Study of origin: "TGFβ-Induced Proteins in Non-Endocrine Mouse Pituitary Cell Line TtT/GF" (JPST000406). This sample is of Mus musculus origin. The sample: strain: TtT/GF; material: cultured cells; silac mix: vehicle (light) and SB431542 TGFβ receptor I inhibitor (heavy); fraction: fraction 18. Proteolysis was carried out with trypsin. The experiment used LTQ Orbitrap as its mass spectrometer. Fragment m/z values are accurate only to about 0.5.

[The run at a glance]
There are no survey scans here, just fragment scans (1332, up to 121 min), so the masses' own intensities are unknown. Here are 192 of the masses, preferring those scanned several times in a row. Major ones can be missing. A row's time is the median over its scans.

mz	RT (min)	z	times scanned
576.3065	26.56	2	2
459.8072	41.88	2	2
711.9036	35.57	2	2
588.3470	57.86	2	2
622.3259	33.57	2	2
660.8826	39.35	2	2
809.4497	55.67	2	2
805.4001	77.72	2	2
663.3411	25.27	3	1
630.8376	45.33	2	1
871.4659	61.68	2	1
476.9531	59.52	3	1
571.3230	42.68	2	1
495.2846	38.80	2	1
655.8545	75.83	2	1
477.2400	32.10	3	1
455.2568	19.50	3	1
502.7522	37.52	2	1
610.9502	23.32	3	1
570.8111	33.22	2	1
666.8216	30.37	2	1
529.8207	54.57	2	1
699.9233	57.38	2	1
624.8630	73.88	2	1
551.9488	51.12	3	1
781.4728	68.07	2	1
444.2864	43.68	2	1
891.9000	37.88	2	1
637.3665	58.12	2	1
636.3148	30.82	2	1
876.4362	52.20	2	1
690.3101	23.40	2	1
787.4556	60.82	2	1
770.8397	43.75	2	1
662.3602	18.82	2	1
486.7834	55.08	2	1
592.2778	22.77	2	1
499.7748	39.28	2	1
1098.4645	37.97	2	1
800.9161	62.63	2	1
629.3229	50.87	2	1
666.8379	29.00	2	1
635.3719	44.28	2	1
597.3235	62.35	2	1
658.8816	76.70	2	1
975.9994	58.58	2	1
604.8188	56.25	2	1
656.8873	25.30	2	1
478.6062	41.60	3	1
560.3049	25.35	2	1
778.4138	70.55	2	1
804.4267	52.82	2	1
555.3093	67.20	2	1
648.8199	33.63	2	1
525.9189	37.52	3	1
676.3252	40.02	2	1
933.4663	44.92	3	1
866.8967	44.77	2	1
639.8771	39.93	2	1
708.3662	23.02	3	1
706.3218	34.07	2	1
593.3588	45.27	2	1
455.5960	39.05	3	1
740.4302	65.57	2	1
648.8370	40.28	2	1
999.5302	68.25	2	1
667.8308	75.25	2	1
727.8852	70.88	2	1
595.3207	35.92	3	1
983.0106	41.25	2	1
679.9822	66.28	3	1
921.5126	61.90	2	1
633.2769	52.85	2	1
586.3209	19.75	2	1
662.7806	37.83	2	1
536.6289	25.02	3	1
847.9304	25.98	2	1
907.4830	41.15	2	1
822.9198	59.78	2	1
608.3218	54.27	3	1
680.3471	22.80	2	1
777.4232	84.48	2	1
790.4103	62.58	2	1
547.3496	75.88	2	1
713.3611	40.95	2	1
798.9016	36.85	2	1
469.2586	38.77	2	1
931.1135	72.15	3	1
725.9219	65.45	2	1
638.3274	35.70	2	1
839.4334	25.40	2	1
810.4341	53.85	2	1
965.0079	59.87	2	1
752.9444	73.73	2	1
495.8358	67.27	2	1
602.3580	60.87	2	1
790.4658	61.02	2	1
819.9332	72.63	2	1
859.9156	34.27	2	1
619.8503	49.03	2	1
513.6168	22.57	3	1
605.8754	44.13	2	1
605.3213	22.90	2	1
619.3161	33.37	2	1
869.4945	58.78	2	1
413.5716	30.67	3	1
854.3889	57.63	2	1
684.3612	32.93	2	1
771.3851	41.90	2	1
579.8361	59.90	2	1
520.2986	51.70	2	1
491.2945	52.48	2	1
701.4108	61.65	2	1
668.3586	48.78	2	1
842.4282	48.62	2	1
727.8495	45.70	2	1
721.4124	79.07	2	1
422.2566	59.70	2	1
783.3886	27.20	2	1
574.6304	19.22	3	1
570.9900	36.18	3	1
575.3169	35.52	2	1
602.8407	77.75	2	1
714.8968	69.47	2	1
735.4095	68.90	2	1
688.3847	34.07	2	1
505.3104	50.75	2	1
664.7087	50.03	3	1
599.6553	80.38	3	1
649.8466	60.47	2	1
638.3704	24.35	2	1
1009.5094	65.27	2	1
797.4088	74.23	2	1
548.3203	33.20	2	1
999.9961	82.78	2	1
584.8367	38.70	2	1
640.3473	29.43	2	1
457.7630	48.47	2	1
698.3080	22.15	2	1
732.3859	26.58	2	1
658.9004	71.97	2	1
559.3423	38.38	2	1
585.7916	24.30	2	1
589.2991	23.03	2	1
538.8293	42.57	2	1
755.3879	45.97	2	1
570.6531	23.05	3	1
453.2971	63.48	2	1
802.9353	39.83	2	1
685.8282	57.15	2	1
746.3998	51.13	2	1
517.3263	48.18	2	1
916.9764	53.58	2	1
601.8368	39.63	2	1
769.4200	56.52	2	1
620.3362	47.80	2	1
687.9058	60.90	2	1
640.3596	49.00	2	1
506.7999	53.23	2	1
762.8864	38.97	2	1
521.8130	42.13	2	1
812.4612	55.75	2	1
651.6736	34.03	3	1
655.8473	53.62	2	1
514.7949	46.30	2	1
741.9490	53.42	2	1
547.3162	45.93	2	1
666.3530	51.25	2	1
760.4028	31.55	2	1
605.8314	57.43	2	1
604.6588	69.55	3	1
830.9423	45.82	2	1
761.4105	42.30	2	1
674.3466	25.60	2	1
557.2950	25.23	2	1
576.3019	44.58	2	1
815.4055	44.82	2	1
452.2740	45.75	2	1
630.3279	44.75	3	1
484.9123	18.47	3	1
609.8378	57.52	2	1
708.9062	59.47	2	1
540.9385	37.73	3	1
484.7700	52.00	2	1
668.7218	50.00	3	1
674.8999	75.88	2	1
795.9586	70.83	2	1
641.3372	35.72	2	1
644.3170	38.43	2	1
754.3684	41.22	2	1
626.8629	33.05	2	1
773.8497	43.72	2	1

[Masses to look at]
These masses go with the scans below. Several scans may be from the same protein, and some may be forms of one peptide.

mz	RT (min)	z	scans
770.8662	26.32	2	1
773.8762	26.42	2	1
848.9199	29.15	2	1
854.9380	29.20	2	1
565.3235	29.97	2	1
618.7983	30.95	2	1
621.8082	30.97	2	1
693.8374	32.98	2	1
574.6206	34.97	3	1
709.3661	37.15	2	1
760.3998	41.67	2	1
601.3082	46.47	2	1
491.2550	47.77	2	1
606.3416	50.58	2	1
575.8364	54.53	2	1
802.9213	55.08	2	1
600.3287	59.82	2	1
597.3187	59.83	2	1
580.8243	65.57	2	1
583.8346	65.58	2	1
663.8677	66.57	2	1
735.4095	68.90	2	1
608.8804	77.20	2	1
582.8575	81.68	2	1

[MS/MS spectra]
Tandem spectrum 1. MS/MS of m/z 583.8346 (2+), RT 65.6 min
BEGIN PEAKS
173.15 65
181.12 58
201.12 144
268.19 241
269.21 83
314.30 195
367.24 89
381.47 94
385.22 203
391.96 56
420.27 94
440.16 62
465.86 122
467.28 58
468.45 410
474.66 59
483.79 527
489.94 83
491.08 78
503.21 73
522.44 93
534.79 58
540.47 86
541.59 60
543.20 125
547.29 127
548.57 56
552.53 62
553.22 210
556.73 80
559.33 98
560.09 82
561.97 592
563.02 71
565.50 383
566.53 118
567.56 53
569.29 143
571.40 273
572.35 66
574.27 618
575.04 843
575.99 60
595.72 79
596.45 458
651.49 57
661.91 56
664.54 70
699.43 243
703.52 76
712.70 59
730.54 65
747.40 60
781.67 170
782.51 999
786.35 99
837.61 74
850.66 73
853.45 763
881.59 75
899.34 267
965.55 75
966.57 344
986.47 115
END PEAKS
Ion assignments:
173.15  a_2
181.12  y_1
201.12  b_2
268.19  y_2
314.30  b_3
367.24  b_4-H2O
381.47  y_3
385.22  b_4
391.96  y_6^2
468.45  y_4
483.79  y_8^2
540.47  y_9^2
571.40  b_5
572.35  b_5 13C
575.04  precursor-H2O^2
596.45  y_5
699.43  b_6
782.51  y_6
786.35  b_7
853.45  y_7
881.59  b_8-H2O
966.57  y_8
986.47  b_9
Proposed peptide: SLLAWQSLSR[Label:13C(6)]
ID confidence: 0.99
Alternatives: none in contention
Protein: Plectin (Plec, Q9QXS1)

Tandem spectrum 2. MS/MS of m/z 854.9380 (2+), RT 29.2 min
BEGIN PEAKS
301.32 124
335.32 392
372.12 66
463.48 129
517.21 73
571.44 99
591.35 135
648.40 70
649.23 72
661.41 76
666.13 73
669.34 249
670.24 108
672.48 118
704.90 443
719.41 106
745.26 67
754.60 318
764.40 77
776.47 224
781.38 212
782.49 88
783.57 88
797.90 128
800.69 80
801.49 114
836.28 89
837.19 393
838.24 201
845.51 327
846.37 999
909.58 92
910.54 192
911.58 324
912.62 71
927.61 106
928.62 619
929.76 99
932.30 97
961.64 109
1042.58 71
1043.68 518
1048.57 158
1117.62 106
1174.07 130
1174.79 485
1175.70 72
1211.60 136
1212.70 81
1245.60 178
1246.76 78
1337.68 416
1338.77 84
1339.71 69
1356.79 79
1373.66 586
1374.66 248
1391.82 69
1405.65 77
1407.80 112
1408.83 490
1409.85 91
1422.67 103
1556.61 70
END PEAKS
Ion assignments:
301.32  b_3
372.12  b_4
517.21  b_5-H2O
571.44  y_5
648.40  b_6-H2O
649.23  b_6-NH3
669.34  y_11^2
672.48  y_6
704.90  y_12^2
754.60  y_13^2
764.40  b_7-NH3
781.38  b_7
782.49  b_7 13C
797.90  y_14^2
800.69  y_7
846.37  precursor-H2O^2
909.58  b_8
910.54  y_8-H2O
911.58  y_8-NH3
912.62  y_8-NH3 13C
928.62  y_8
929.76  y_8 13C
1043.68  y_9
1174.79  y_10
1175.70  y_10 13C
1337.68  y_11
1338.77  y_11 13C
1391.82  y_12-NH3
1405.65  b_13-NH3
1408.83  y_12
1409.85  y_12 13C
1422.67  b_13
Proposed peptide: NSVAYMDQQTGNLK[Label:13C(6)]K[Label:13C(6)]
ID confidence: 0.99
Alternatives: none in contention
Protein: Collagen alpha-1(I) chain (Col1a1, P11087)

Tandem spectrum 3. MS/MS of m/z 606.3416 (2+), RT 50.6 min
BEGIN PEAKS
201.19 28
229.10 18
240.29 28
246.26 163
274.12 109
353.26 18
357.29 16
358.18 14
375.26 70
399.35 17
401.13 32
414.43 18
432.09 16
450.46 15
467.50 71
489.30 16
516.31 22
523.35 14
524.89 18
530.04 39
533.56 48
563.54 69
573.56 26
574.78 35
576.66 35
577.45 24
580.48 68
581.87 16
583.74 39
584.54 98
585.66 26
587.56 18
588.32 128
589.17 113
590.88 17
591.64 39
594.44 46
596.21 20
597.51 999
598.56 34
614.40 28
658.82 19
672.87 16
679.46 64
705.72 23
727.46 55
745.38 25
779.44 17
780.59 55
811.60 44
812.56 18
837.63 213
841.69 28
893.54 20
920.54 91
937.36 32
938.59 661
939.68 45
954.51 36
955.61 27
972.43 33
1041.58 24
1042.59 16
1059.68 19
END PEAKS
Ion assignments:
240.29  y_2
246.26  a_2
274.12  b_2
375.26  b_3
467.50  y_4
563.54  y_5-NH3
580.48  y_5
597.51  precursor-H2O^2
614.40  b_6-H2O
679.46  y_6
727.46  b_7-H2O
745.38  b_7
780.59  y_7
837.63  y_8
920.54  y_9-H2O
938.59  y_9
939.68  y_9 13C
954.51  b_9-H2O
972.43  b_9
1041.58  b_10-H2O
Proposed peptide: C[Carbamidomethyl]ITGTVLNISK[Label:13C(6)]
ID confidence: 0.99
Alternatives: none in contention
Protein: Ribosomal L1 domain-containing protein 1 (Rsl1d1, Q8BVY0)

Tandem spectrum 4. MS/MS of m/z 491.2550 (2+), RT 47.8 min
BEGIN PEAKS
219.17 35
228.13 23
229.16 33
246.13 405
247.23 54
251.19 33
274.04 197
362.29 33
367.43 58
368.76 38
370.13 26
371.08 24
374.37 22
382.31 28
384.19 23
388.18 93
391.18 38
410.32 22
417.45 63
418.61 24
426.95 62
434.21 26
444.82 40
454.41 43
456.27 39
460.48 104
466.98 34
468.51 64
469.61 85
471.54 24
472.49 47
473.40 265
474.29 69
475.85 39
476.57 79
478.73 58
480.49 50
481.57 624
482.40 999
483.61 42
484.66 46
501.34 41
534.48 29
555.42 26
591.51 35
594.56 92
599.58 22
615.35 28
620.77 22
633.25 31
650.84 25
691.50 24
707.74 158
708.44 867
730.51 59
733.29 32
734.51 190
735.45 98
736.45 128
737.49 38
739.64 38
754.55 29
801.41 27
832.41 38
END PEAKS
Ion assignments:
246.13  a_2
274.04  b_2
367.43  y_2
388.18  b_3
473.40  a_4
481.57  y_3
482.40  precursor-H2O^2
501.34  b_4
594.56  y_4
615.35  b_5
691.50  y_5-NH3
708.44  y_5
801.41  b_6
Proposed peptide: C[Carbamidomethyl]ININWR[Label:13C(6)]
ID confidence: 0.98
Alternatives: none in contention
Protein: Prolow-density lipoprotein receptor-related protein 1 (Lrp1, Q91ZX7)

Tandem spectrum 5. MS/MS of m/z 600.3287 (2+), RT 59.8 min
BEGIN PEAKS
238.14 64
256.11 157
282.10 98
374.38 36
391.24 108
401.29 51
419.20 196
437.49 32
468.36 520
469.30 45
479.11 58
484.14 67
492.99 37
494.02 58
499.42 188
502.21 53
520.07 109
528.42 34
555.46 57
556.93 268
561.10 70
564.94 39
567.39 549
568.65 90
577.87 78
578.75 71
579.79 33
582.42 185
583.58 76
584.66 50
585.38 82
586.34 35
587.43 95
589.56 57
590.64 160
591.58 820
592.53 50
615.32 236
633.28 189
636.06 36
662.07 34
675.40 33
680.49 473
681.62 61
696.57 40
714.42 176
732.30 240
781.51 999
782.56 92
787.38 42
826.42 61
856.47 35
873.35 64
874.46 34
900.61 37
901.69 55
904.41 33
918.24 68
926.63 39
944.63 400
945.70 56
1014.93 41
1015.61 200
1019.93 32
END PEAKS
Ion assignments:
238.14  b_3-H2O
256.11  b_3
282.10  y_2
391.24  a_4 or y_6^2
401.29  b_4-H2O
419.20  b_4
468.36  y_3
469.30  y_3 13C
499.42  y_8-H2O^2
502.21  b_5-H2O
520.07  b_5
556.93  y_9^2
567.39  y_4
591.58  precursor-H2O^2
615.32  b_6-H2O
633.28  b_6
680.49  y_5
681.62  y_5 13C
714.42  b_7-H2O
732.30  b_7
781.51  y_6
782.56  y_6 13C
900.61  b_8-H2O
926.63  y_7-H2O
944.63  y_7
945.70  y_7 13C
1015.61  y_8
Proposed peptide: SPAYTLVWTR[Label:13C(6)]
ID confidence: 0.99
Alternatives: none in contention
Protein: Basement membrane-specific heparan sulfate proteoglycan core protein (Hspg2, Q05793)

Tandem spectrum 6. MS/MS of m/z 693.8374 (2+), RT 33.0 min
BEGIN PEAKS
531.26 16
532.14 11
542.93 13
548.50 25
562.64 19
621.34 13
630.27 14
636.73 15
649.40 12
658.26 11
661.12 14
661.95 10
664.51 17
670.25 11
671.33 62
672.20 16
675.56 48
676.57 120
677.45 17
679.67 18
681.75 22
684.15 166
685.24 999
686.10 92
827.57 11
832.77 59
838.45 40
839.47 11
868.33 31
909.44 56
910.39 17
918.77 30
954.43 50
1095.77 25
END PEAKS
Ion assignments:
548.50  y_9^2
685.24  precursor-H2O^2
909.44  y_7
910.39  y_7 13C
1095.77  y_9
Proposed peptide: QYSVAFC[Carbamidomethyl]NHVR[Label:13C(6)]
ID confidence: 0.70
Alternatives: none in contention
Protein: Protein Niban 1 (Niban1, Q3UW53), if the peptide is right

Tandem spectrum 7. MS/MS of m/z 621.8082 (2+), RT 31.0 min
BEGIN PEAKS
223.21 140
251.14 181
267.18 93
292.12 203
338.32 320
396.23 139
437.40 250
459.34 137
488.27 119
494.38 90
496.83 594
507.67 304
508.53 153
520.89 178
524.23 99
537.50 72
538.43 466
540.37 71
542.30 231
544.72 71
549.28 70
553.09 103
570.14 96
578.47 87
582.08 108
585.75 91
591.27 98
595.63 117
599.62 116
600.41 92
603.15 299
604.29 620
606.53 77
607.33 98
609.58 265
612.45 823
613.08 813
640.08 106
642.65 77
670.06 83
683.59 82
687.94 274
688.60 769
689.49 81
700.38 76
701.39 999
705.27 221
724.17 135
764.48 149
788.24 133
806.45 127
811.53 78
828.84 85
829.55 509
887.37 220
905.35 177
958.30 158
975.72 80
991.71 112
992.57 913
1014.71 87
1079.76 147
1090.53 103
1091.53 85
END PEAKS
Ion assignments:
223.21  a_2
251.14  b_2
267.18  y_2
338.32  y_3
396.23  b_3-H2O
437.40  y_4
496.83  y_8^2
524.23  b_4-H2O
538.43  y_5
540.37  y_9^2
542.30  b_4
612.45  precursor-H2O^2
701.39  y_6
705.27  b_5
806.45  b_6
811.53  y_7-H2O
829.55  y_7
887.37  b_7-H2O
905.35  b_7
992.57  y_8
1090.53  b_9
1091.53  b_9 13C
Proposed peptide: YSYQYTVANK[Label:13C(6)]
ID confidence: 0.99
Alternatives: none in contention
Protein: Endoplasmic reticulum-Golgi intermediate compartment protein 1 (Ergic1, Q9DC16)

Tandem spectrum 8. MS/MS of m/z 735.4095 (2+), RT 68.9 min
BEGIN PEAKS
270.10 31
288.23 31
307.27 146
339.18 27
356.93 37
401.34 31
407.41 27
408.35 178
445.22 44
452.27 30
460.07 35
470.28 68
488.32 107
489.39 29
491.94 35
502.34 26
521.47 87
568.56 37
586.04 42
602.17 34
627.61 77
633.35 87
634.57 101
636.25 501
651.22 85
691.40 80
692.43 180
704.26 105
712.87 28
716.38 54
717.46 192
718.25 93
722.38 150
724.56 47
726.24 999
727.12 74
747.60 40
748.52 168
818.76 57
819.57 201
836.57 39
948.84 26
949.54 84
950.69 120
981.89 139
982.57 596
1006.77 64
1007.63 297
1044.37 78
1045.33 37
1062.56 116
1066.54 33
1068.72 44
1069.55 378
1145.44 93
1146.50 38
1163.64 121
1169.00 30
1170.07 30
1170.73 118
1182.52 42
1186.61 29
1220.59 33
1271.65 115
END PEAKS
Ion assignments:
307.27  y_3
408.35  y_4
445.22  b_4-H2O
502.34  b_5-H2O
521.47  y_5
586.04  y_11^2
633.35  b_6-H2O
634.57  y_6
636.25  y_12^2
722.38  b_7
726.24  precursor-H2O^2
748.52  y_7
819.57  y_8
836.57  b_8
949.54  b_9
950.69  y_9
1007.63  y_10
1062.56  b_10
1163.64  b_11
1170.73  y_11
1220.59  b_12
1271.65  y_12
Proposed peptide: VVTYGMANLLTGPK[Label:13C(6)]
ID confidence: 0.99
Alternatives: none in contention
Protein: Synaptic vesicle membrane protein VAT-1 homolog (Vat1, Q62465)

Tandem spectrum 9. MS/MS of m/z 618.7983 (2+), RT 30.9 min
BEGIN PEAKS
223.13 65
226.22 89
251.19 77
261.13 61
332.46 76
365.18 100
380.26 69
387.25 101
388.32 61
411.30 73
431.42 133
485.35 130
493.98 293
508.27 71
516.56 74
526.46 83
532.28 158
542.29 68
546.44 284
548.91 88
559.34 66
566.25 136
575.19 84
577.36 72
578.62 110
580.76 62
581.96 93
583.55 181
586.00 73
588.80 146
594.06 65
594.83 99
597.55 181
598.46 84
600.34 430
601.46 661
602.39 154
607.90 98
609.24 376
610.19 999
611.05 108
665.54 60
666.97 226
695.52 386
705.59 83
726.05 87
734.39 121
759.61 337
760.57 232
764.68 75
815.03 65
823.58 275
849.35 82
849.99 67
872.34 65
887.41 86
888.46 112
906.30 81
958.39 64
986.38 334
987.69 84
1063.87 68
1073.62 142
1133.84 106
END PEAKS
Relative to scan 7, the neutral mass is about 6.02 Da lighter. Shared peaks include scan 7's b_2 and b_4. Shifted by that mass: that scan's y_2 to 261.13, y_3 to 332.46, y_4 to 431.42, y_5 to 532.28, y_6 to 695.52.
Ion assignments:
223.13  a_2
251.19  b_2
261.13  y_2
332.46  y_3
431.42  y_4
493.98  y_8^2
532.28  y_5
542.29  b_4
610.19  precursor-H2O^2
695.52  y_6
823.58  y_7
887.41  b_7-H2O
888.46  b_7-NH3
958.39  b_8-H2O
1073.62  y_9
Proposed peptide: YSYQYTVANK
ID confidence: 0.99
Alternatives: none in contention
Protein: Endoplasmic reticulum-Golgi intermediate compartment protein 1 (Ergic1, Q9DC16)

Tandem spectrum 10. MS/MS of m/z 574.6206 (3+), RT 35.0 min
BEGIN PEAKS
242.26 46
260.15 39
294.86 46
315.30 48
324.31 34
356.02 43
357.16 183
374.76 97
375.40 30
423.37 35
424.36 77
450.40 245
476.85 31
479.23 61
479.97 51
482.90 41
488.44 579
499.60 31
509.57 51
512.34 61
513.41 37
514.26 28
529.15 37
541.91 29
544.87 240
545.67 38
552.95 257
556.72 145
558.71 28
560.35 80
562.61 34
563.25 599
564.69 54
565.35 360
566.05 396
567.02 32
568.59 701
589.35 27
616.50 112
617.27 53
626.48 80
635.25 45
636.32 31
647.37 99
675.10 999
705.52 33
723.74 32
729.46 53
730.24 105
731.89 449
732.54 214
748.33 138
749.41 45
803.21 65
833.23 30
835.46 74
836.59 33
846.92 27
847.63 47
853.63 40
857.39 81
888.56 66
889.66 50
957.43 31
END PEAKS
Ion assignments:
260.15  b_2
357.16  b_3-NH3
374.76  y_6^2
423.37  y_3
424.36  y_7^2
450.40  y_11^3
488.44  y_8^2 or y_12^3
544.87  y_9^2
560.35  y_4
568.59  precursor-H2O^3
626.48  y_10^2
647.37  y_5
675.10  y_11^2
730.24  b_6-NH3 or y_6-H2O
731.89  y_12^2
748.33  y_6
749.41  y_6 13C
847.63  y_7
857.39  b_7-H2O
Proposed peptide: QMNPYIQVTSHQNR[Label:13C(6)]
ID confidence: 0.99
Alternatives: none in contention
Protein: Ubiquitin-like modifier-activating enzyme 1 (Uba1, Q02053)

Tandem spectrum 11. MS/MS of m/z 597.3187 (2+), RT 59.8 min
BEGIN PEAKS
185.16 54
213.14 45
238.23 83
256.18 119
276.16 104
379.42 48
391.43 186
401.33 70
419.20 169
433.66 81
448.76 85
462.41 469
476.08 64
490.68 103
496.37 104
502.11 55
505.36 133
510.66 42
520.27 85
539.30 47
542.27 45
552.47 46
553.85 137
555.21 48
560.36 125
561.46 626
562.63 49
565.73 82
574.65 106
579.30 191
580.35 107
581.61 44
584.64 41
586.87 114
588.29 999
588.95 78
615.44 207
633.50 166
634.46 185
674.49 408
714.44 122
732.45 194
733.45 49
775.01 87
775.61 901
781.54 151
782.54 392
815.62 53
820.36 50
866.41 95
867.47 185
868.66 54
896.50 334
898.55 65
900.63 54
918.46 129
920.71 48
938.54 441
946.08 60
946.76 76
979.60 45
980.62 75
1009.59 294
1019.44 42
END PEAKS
Against scan 5, the neutral mass is about 6.02 Da lighter. Shared peaks include scan 5's b_3, b_4, b_5, b_6 and b_7. Moved by the same mass: that scan's y_2 to 276.16, y_3 to 462.41, y_4 to 561.46, y_5 to 674.49, y_6 to 775.61.
Ion assignments:
185.16  b_2
238.23  b_3-H2O
256.18  b_3
276.16  y_2
401.33  b_4-H2O
419.20  b_4
462.41  y_3
496.37  y_8-H2O^2
505.36  y_8^2
520.27  b_5
553.85  y_9^2
561.46  y_4
562.63  y_4 13C
588.29  precursor-H2O^2
615.44  b_6-H2O
633.50  b_6
674.49  y_5
714.44  b_7-H2O
732.45  b_7
733.45  b_7 13C
775.61  y_6
900.63  b_8-H2O
918.46  b_8
938.54  y_7
1009.59  y_8
1019.44  b_9
Proposed peptide: SPAYTLVWTR
ID confidence: 0.99
Alternatives: none in contention
Protein: Basement membrane-specific heparan sulfate proteoglycan core protein (Hspg2, Q05793)

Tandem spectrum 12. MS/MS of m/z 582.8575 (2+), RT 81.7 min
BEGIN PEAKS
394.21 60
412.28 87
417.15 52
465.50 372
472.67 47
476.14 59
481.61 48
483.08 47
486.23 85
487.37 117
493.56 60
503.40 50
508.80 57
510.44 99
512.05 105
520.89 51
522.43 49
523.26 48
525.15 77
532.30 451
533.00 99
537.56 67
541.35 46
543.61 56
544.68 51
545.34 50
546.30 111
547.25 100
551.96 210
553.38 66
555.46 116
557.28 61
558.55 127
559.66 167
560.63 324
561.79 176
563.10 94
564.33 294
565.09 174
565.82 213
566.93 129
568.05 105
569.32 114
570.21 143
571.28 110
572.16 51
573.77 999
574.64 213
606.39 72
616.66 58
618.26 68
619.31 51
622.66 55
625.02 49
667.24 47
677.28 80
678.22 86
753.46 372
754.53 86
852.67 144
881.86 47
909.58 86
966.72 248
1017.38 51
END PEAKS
Ion assignments:
394.21  b_5-H2O
412.28  b_5
493.56  y_4
532.30  y_10^2
541.35  b_6-H2O
573.77  precursor-H2O^2
606.39  y_5
753.46  y_6
754.53  y_6 13C
852.67  y_7
909.58  y_8
966.72  y_9
Proposed peptide: TPGGVFLNLLK[Label:13C(6)]
ID confidence: 0.99
Alternatives: none in contention
Protein: Phosphorylated adapter RNA export protein (Phax, Q9JJT9)

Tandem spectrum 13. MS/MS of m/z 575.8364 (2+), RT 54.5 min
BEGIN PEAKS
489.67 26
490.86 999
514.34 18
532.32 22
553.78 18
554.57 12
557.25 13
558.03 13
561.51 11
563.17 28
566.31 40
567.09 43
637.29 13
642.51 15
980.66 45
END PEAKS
Ion assignments:
490.86  y_8^2
514.34  y_4
567.09  precursor-H2O^2
980.66  y_8
Proposed peptide: AVPQLQGYLR[Label:13C(6)]
ID confidence: 0.75
Alternatives: none in contention
Protein: Large ribosomal subunit protein eL6 (Rpl6, P47911), if the peptide is right

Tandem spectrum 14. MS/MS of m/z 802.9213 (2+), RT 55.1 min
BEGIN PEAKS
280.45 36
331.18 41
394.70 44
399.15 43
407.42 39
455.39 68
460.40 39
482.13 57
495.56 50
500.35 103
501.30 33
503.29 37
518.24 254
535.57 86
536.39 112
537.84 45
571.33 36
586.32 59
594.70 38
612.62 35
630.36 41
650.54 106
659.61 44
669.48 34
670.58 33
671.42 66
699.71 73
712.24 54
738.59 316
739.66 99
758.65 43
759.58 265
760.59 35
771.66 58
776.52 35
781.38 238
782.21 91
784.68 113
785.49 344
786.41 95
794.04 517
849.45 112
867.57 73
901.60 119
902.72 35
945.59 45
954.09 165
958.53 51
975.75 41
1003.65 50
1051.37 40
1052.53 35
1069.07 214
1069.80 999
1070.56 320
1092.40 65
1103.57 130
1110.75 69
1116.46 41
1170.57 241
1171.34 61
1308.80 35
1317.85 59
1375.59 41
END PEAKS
Ion assignments:
280.45  y_2
407.42  a_4
495.56  y_4
518.24  b_5-H2O
535.57  y_10^2
536.39  b_5
650.54  y_12-H2O^2
659.61  y_12^2
738.59  y_7
739.66  y_7 13C
794.04  precursor-H2O^2
849.45  b_8-H2O
867.57  b_8
901.60  y_8
902.72  y_8 13C
1069.80  y_10
1110.75  b_11
1170.57  y_11
1308.80  b_13-NH3
1317.85  y_12
Proposed peptide: TSVFTPAYGSVTNVR[Label:13C(6)]
ID confidence: 0.99
Alternatives: none in contention
Protein: Ras association domain-containing protein 2 (Rassf2, Q8BMS9) (or a close relative)

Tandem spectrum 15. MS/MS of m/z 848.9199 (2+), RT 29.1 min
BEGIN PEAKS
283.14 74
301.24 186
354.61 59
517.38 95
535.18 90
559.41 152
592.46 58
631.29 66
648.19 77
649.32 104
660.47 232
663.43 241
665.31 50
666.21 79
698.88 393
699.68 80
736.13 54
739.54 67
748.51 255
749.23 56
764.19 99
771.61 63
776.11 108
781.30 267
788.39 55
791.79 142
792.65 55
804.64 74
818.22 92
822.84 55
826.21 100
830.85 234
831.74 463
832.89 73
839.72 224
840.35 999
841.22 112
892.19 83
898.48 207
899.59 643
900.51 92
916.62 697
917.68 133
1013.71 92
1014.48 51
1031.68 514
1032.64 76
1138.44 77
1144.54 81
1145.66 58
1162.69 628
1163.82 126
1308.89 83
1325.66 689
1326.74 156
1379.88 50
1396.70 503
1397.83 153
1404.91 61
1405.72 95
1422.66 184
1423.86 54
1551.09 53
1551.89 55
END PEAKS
Compared with scan 2, this peptide measures about 12.04 Da lighter. The peaks in common include that scan's b_3, b_7 and b_13. Shifted by that mass: that scan's y_5 to 559.41, y_6 to 660.47, y_7 to 788.39, y_8 to 916.62, y_9 to 1031.68.
Ion assignments:
283.14  b_3-H2O
301.24  b_3
517.38  b_5-H2O
535.18  b_5
559.41  y_5
648.19  b_6-H2O
649.32  b_6-NH3
660.47  y_6
663.43  y_11^2
666.21  b_6
698.88  y_12^2
739.54  y_13-H2O^2
748.51  y_13^2
771.61  y_7-NH3
776.11  b_14^2
781.30  b_7
788.39  y_7
840.35  precursor-H2O^2
898.48  y_8-H2O
899.59  y_8-NH3
900.51  y_8-NH3 13C
916.62  y_8
917.68  y_8 13C
1031.68  y_9
1032.64  y_9 13C
1138.44  b_10
1144.54  y_10-H2O
1162.69  y_10
1163.82  y_10 13C
1325.66  y_11
1326.74  y_11 13C
1396.70  y_12
1397.83  y_12 13C
1405.72  b_13-NH3
1422.66  b_13
1423.86  b_13 13C
Proposed peptide: NSVAYMDQQTGNLKK
ID confidence: 0.99
Alternatives: none in contention
Protein: Collagen alpha-1(I) chain (Col1a1, P11087)

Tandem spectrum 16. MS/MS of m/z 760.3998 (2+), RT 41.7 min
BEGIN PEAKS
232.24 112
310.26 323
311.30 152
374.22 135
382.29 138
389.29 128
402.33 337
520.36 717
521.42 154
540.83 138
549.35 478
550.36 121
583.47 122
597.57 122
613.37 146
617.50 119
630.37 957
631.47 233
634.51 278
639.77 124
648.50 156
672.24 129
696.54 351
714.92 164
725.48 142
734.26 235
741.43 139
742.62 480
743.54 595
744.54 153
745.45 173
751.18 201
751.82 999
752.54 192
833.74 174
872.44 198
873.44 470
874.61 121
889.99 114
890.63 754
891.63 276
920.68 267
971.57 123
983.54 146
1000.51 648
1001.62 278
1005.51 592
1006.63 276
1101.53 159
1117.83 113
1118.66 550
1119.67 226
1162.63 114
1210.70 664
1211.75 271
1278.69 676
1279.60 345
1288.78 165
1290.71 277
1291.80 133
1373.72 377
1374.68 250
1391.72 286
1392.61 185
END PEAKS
Ion assignments:
389.29  y_6^2
520.36  y_4
521.42  y_4 13C
630.37  b_6
631.47  b_6 13C
648.50  y_5
725.48  b_7-H2O
743.54  b_7
744.54  b_7 13C
751.82  precursor-H2O^2
872.44  b_8
890.63  y_7
891.63  y_7 13C
971.57  y_8-H2O
983.54  b_9-NH3
1000.51  b_9
1001.62  b_9 13C
Proposed peptide: LLC[Carbamidomethyl]SGVIEQHETK[Label:13C(6)]
ID confidence: 0.20
Alternatives: QLC[Carbamidomethyl]KTVWEISQK (0.15)
Protein: Succinyl-CoA:glutarate CoA-transferase (Sugct, Q7TNE1), if the peptide is right

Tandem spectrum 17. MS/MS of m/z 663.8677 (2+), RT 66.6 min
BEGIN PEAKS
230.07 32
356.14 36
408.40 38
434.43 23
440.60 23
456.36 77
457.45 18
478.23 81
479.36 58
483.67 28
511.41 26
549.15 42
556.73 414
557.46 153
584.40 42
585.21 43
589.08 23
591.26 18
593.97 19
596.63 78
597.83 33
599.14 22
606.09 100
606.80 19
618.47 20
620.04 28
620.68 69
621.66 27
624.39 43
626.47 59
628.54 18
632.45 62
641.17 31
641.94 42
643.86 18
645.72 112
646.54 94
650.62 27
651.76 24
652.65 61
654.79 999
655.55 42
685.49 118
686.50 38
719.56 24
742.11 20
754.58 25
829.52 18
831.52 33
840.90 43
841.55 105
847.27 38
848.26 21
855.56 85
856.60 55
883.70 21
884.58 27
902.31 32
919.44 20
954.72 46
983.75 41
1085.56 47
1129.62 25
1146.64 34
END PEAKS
Ion assignments:
356.14  b_3-NH3
408.40  y_3
478.23  y_8^2
479.36  y_4
626.47  y_5
654.79  precursor-H2O^2
754.58  y_6
831.52  b_7-NH3
841.55  y_7
954.72  y_8
1085.56  y_9
1129.62  b_10-NH3
1146.64  b_10
Proposed peptide: QLMLSQFAQVR[Label:13C(6)]
ID confidence: 0.99
Alternatives: none in contention
Protein: Ubiquitin-associated domain-containing protein 2 (Ubac2, Q8R1K1)

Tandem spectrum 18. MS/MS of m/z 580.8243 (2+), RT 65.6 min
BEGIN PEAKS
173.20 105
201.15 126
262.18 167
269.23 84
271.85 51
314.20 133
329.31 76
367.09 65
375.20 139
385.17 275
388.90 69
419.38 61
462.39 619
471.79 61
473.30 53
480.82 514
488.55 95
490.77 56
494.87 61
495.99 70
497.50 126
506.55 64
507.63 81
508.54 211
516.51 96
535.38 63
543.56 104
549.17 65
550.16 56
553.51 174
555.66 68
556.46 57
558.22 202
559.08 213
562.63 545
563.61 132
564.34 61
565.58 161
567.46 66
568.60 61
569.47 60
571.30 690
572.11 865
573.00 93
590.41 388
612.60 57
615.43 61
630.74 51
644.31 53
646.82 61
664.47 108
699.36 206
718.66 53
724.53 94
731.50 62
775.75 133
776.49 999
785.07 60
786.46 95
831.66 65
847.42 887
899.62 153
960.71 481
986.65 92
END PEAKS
Compared with scan 1, the neutral mass is about 6.02 Da lighter. Shared peaks include scan 1's b_2, b_3, b_4, b_5, b_6, b_7 and b_9. Moved by the same mass: scan 1's y_2 to 262.18, y_3 to 375.20, y_4 to 462.39, y_5 to 590.41, y_6 to 776.49.
Ion assignments:
173.20  a_2
201.15  b_2
262.18  y_2
314.20  b_3
375.20  y_3
385.17  b_4
388.90  y_6^2
462.39  y_4
480.82  y_8^2
571.30  b_5
572.11  precursor-H2O^2
590.41  y_5
699.36  b_6
776.49  y_6
786.46  b_7
847.42  y_7
899.62  b_8
960.71  y_8
986.65  b_9
Proposed peptide: SLLAWQSLSR
ID confidence: 0.99
Alternatives: none in contention
Protein: Plectin (Plec, Q9QXS1)

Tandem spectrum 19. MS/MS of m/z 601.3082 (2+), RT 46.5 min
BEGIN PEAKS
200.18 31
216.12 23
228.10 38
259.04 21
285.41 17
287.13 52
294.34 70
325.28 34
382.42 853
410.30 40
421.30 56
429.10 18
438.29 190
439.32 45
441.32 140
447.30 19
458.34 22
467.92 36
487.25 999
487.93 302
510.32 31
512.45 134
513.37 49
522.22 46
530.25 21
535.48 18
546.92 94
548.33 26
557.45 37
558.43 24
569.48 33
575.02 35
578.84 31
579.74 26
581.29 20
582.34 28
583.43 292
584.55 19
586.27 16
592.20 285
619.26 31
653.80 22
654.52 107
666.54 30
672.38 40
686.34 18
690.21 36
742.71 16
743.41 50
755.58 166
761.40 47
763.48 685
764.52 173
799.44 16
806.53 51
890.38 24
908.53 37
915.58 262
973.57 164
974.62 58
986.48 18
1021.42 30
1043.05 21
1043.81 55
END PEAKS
Ion assignments:
216.12  b_3
287.13  b_4
294.34  y_2
441.32  y_3
447.30  b_5
458.34  y_8^2
512.45  y_4
513.37  y_4 13C
530.25  b_6-H2O
548.33  b_6
583.43  y_5
584.55  y_5 13C
592.20  precursor-H2O^2
619.26  b_7
654.52  y_6
672.38  b_8-H2O
743.41  b_9-H2O
755.58  y_7
761.40  b_9
890.38  b_10-H2O
908.53  b_10
915.58  y_8
Proposed peptide: SAGAC[Carbamidomethyl]TAAAFLR[Label:13C(6)]
ID confidence: 0.99
Alternatives: none in contention
Protein: Cytosol aminopeptidase (Lap3, Q9CPY7)

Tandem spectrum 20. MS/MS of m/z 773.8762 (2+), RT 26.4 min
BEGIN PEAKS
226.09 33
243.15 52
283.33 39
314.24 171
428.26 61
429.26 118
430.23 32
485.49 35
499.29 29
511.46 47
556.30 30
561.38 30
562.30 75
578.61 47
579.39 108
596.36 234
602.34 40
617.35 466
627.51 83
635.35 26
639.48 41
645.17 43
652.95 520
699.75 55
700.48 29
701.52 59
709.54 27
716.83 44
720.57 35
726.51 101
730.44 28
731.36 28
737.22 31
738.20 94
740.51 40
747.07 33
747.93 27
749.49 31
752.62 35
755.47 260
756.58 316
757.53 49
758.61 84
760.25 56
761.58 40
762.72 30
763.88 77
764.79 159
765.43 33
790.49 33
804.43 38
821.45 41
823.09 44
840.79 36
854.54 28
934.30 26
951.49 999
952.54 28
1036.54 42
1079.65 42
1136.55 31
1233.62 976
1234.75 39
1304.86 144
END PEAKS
Ion assignments:
226.09  b_2-NH3
243.15  b_2
314.24  b_3
511.46  y_4
579.39  b_6-NH3
596.36  b_6
617.35  y_12^2
639.48  y_5
652.95  y_13^2
726.51  y_6
764.79  precursor-H2O^2
804.43  b_9-NH3
821.45  b_9
854.54  y_8
951.49  y_9
952.54  y_9 13C
1036.54  b_11
1079.65  y_10
1136.55  y_11
1233.62  y_12
1234.75  y_12 13C
1304.86  y_13
Proposed peptide: NQAPGQPGASQWGSR[Label:13C(6)]
ID confidence: 0.99
Alternatives: none in contention
Protein: DAZ-associated protein 1 (Dazap1, Q9JII5)

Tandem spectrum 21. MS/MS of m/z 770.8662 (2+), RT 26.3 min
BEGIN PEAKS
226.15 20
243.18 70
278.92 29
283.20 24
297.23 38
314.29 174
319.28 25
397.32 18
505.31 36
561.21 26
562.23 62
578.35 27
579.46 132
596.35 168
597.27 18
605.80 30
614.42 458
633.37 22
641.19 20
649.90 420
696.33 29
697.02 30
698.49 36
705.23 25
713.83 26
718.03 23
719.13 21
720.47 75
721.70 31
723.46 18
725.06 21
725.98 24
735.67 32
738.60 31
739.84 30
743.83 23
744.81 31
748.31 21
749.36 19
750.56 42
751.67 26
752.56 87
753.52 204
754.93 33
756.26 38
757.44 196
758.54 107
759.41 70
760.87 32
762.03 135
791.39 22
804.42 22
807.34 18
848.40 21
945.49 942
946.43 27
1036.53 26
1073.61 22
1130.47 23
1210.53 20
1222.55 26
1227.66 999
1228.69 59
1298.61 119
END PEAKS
Relative to scan 20, this peptide measures about 6.02 Da lighter. The peaks in common include scan 20's b_2, b_3, b_6 and b_11. Moved by the same mass: that scan's y_4 to 505.31, y_5 to 633.37, y_6 to 720.47, y_8 to 848.40, y_9 to 945.49.
Ion assignments:
226.15  b_2-NH3
243.18  b_2
297.23  b_3-NH3
314.29  b_3
319.28  y_3
505.31  y_4
578.35  b_6-H2O
579.46  b_6-NH3
596.35  b_6
597.27  b_6 13C
614.42  y_12^2
633.37  y_5
649.90  y_13^2
720.47  y_6
750.56  b_8
751.67  b_8 13C
762.03  precursor-H2O^2
791.39  y_7
804.42  b_9-NH3
848.40  y_8
945.49  y_9
946.43  y_9 13C
1036.53  b_11
1073.61  y_10
1222.55  b_12
1227.66  y_12
1228.69  y_12 13C
1298.61  y_13
Proposed peptide: NQAPGQPGASQWGSR
ID confidence: 0.99
Alternatives: none in contention
Protein: DAZ-associated protein 1 (Dazap1, Q9JII5)

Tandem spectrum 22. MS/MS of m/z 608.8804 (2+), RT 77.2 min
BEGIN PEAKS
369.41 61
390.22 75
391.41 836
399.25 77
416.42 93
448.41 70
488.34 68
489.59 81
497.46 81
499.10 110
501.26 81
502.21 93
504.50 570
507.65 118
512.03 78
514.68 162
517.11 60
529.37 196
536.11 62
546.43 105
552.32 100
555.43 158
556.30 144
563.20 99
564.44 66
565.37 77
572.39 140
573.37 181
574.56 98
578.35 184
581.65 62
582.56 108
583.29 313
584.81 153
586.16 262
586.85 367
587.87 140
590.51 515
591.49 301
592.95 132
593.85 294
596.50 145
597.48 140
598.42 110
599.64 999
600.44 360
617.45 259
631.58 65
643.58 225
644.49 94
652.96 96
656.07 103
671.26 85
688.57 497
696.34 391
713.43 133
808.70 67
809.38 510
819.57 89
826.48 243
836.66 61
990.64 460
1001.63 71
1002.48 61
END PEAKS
Ion assignments:
391.41  y_3
504.50  y_4
529.37  b_5
572.39  a_6
599.64  precursor-H2O^2
617.45  y_5
688.57  y_6
713.43  b_7
808.70  b_8-H2O
819.57  y_7
826.48  b_8
990.64  y_9
Proposed peptide: LIGNMALLPLR[Label:13C(6)]
ID confidence: 0.99
Alternatives: none in contention
Protein: Actin-related protein 2/3 complex subunit 3 (Arpc3, Q9JM76)

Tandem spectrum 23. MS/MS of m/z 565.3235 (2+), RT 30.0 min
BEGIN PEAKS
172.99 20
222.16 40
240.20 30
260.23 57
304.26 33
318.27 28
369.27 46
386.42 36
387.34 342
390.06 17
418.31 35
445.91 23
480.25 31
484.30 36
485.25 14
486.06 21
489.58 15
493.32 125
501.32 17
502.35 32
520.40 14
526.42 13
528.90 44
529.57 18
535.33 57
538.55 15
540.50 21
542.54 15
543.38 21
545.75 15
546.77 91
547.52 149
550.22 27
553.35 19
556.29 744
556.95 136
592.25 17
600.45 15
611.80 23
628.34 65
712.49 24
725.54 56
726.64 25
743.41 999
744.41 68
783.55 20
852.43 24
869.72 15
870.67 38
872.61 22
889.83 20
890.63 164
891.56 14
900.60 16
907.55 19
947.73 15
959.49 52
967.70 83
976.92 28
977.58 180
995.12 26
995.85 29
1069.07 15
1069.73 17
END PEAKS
Ion assignments:
222.16  y_2-H2O
240.20  y_2
260.23  b_2
369.27  y_3-H2O
387.34  y_3
418.31  b_4
502.35  y_4
556.29  precursor-H2O^2
628.34  b_6
712.49  y_6
725.54  b_7-H2O
726.64  b_7-H2O 13C
743.41  b_7
744.41  b_7 13C
783.55  y_7
852.43  y_8-H2O
870.67  y_8
872.61  b_8-H2O
890.63  b_8
891.56  b_8 13C
959.49  b_9-H2O
967.70  y_9
977.58  b_9
Proposed peptide: R[Label:13C(6)]PSAPIDFSK[Label:13C(6)]
ID confidence: 0.99
Alternatives: none in contention
Protein: LRP chaperone MESD (Mesd, Q9ERE7)

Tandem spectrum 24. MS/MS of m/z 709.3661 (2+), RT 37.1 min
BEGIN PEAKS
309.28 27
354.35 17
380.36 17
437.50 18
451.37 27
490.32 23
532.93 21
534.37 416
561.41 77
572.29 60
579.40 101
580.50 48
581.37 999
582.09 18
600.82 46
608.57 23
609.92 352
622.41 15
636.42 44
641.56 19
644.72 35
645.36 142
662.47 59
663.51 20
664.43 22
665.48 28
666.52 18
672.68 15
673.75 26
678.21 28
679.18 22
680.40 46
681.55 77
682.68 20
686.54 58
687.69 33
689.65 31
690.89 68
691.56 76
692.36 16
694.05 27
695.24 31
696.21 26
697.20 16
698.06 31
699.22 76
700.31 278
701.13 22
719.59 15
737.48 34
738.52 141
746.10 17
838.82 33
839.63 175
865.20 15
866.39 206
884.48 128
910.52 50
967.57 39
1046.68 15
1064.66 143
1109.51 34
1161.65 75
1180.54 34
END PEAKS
Ion assignments:
451.37  y_3
561.41  b_6-H2O
579.40  b_6
580.50  b_6 13C
662.47  b_7-H2O
664.43  y_5-NH3
680.40  b_7
681.55  y_5
682.68  y_5 13C
700.31  precursor-H2O^2
737.48  b_8
738.52  y_6
839.63  y_7
967.57  b_10
Proposed peptide: GHITGLTGVMEFR
ID confidence: 0.98
Alternatives: none in contention
Protein: Glutamate receptor ionotropic, delta-1 (Grid1, Q61627)

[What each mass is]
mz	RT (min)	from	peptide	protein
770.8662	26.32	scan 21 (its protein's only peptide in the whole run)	NQAPGQPGASQWGSR	Dazap1 (rests on one peptide)
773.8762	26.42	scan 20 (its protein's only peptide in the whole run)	NQAPGQPGASQWGSR[Label:13C(6)]	Dazap1 (rests on one peptide)
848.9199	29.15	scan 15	NSVAYMDQQTGNLKK	Col1a1
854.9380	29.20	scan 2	NSVAYMDQQTGNLK[Label:13C(6)]K[Label:13C(6)]	Col1a1
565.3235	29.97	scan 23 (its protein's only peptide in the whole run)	R[Label:13C(6)]PSAPIDFSK[Label:13C(6)]	Mesd (rests on one peptide)
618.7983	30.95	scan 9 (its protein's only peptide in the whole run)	YSYQYTVANK	Ergic1 (rests on one peptide)
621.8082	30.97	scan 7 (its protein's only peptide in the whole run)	YSYQYTVANK[Label:13C(6)]	Ergic1 (rests on one peptide)
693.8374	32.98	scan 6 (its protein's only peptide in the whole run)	QYSVAFC[Carbamidomethyl]NHVR[Label:13C(6)] (uncertain)	Niban1, if the peptide is right (rests on one peptide)
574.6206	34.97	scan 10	QMNPYIQVTSHQNR[Label:13C(6)]	Uba1
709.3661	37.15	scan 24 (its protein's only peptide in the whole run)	GHITGLTGVMEFR	Grid1 (rests on one peptide)
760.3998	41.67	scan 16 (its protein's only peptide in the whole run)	LLC[Carbamidomethyl]SGVIEQHETK[Label:13C(6)] (only a guess)	Sugct, if the peptide is right (rests on one peptide)
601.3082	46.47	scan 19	SAGAC[Carbamidomethyl]TAAAFLR[Label:13C(6)]	Lap3
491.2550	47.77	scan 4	C[Carbamidomethyl]ININWR[Label:13C(6)]	Lrp1
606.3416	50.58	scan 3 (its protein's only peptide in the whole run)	C[Carbamidomethyl]ITGTVLNISK[Label:13C(6)]	Rsl1d1 (rests on one peptide)
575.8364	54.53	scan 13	AVPQLQGYLR[Label:13C(6)] (uncertain)	Rpl6, if the peptide is right
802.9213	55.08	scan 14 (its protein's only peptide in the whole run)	TSVFTPAYGSVTNVR[Label:13C(6)]	Rassf2 (or a close relative) (rests on one peptide)
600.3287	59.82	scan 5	SPAYTLVWTR[Label:13C(6)]	Hspg2
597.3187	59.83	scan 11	SPAYTLVWTR	Hspg2
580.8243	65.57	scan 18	SLLAWQSLSR	Plec
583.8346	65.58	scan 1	SLLAWQSLSR[Label:13C(6)]	Plec
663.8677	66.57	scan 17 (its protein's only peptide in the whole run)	QLMLSQFAQVR[Label:13C(6)]	Ubac2 (rests on one peptide)
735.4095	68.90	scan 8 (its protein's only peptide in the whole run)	VVTYGMANLLTGPK[Label:13C(6)]	Vat1 (rests on one peptide)
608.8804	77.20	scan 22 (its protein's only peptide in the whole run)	LIGNMALLPLR[Label:13C(6)]	Arpc3 (rests on one peptide)
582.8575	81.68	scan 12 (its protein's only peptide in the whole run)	TPGGVFLNLLK[Label:13C(6)]	Phax (rests on one peptide)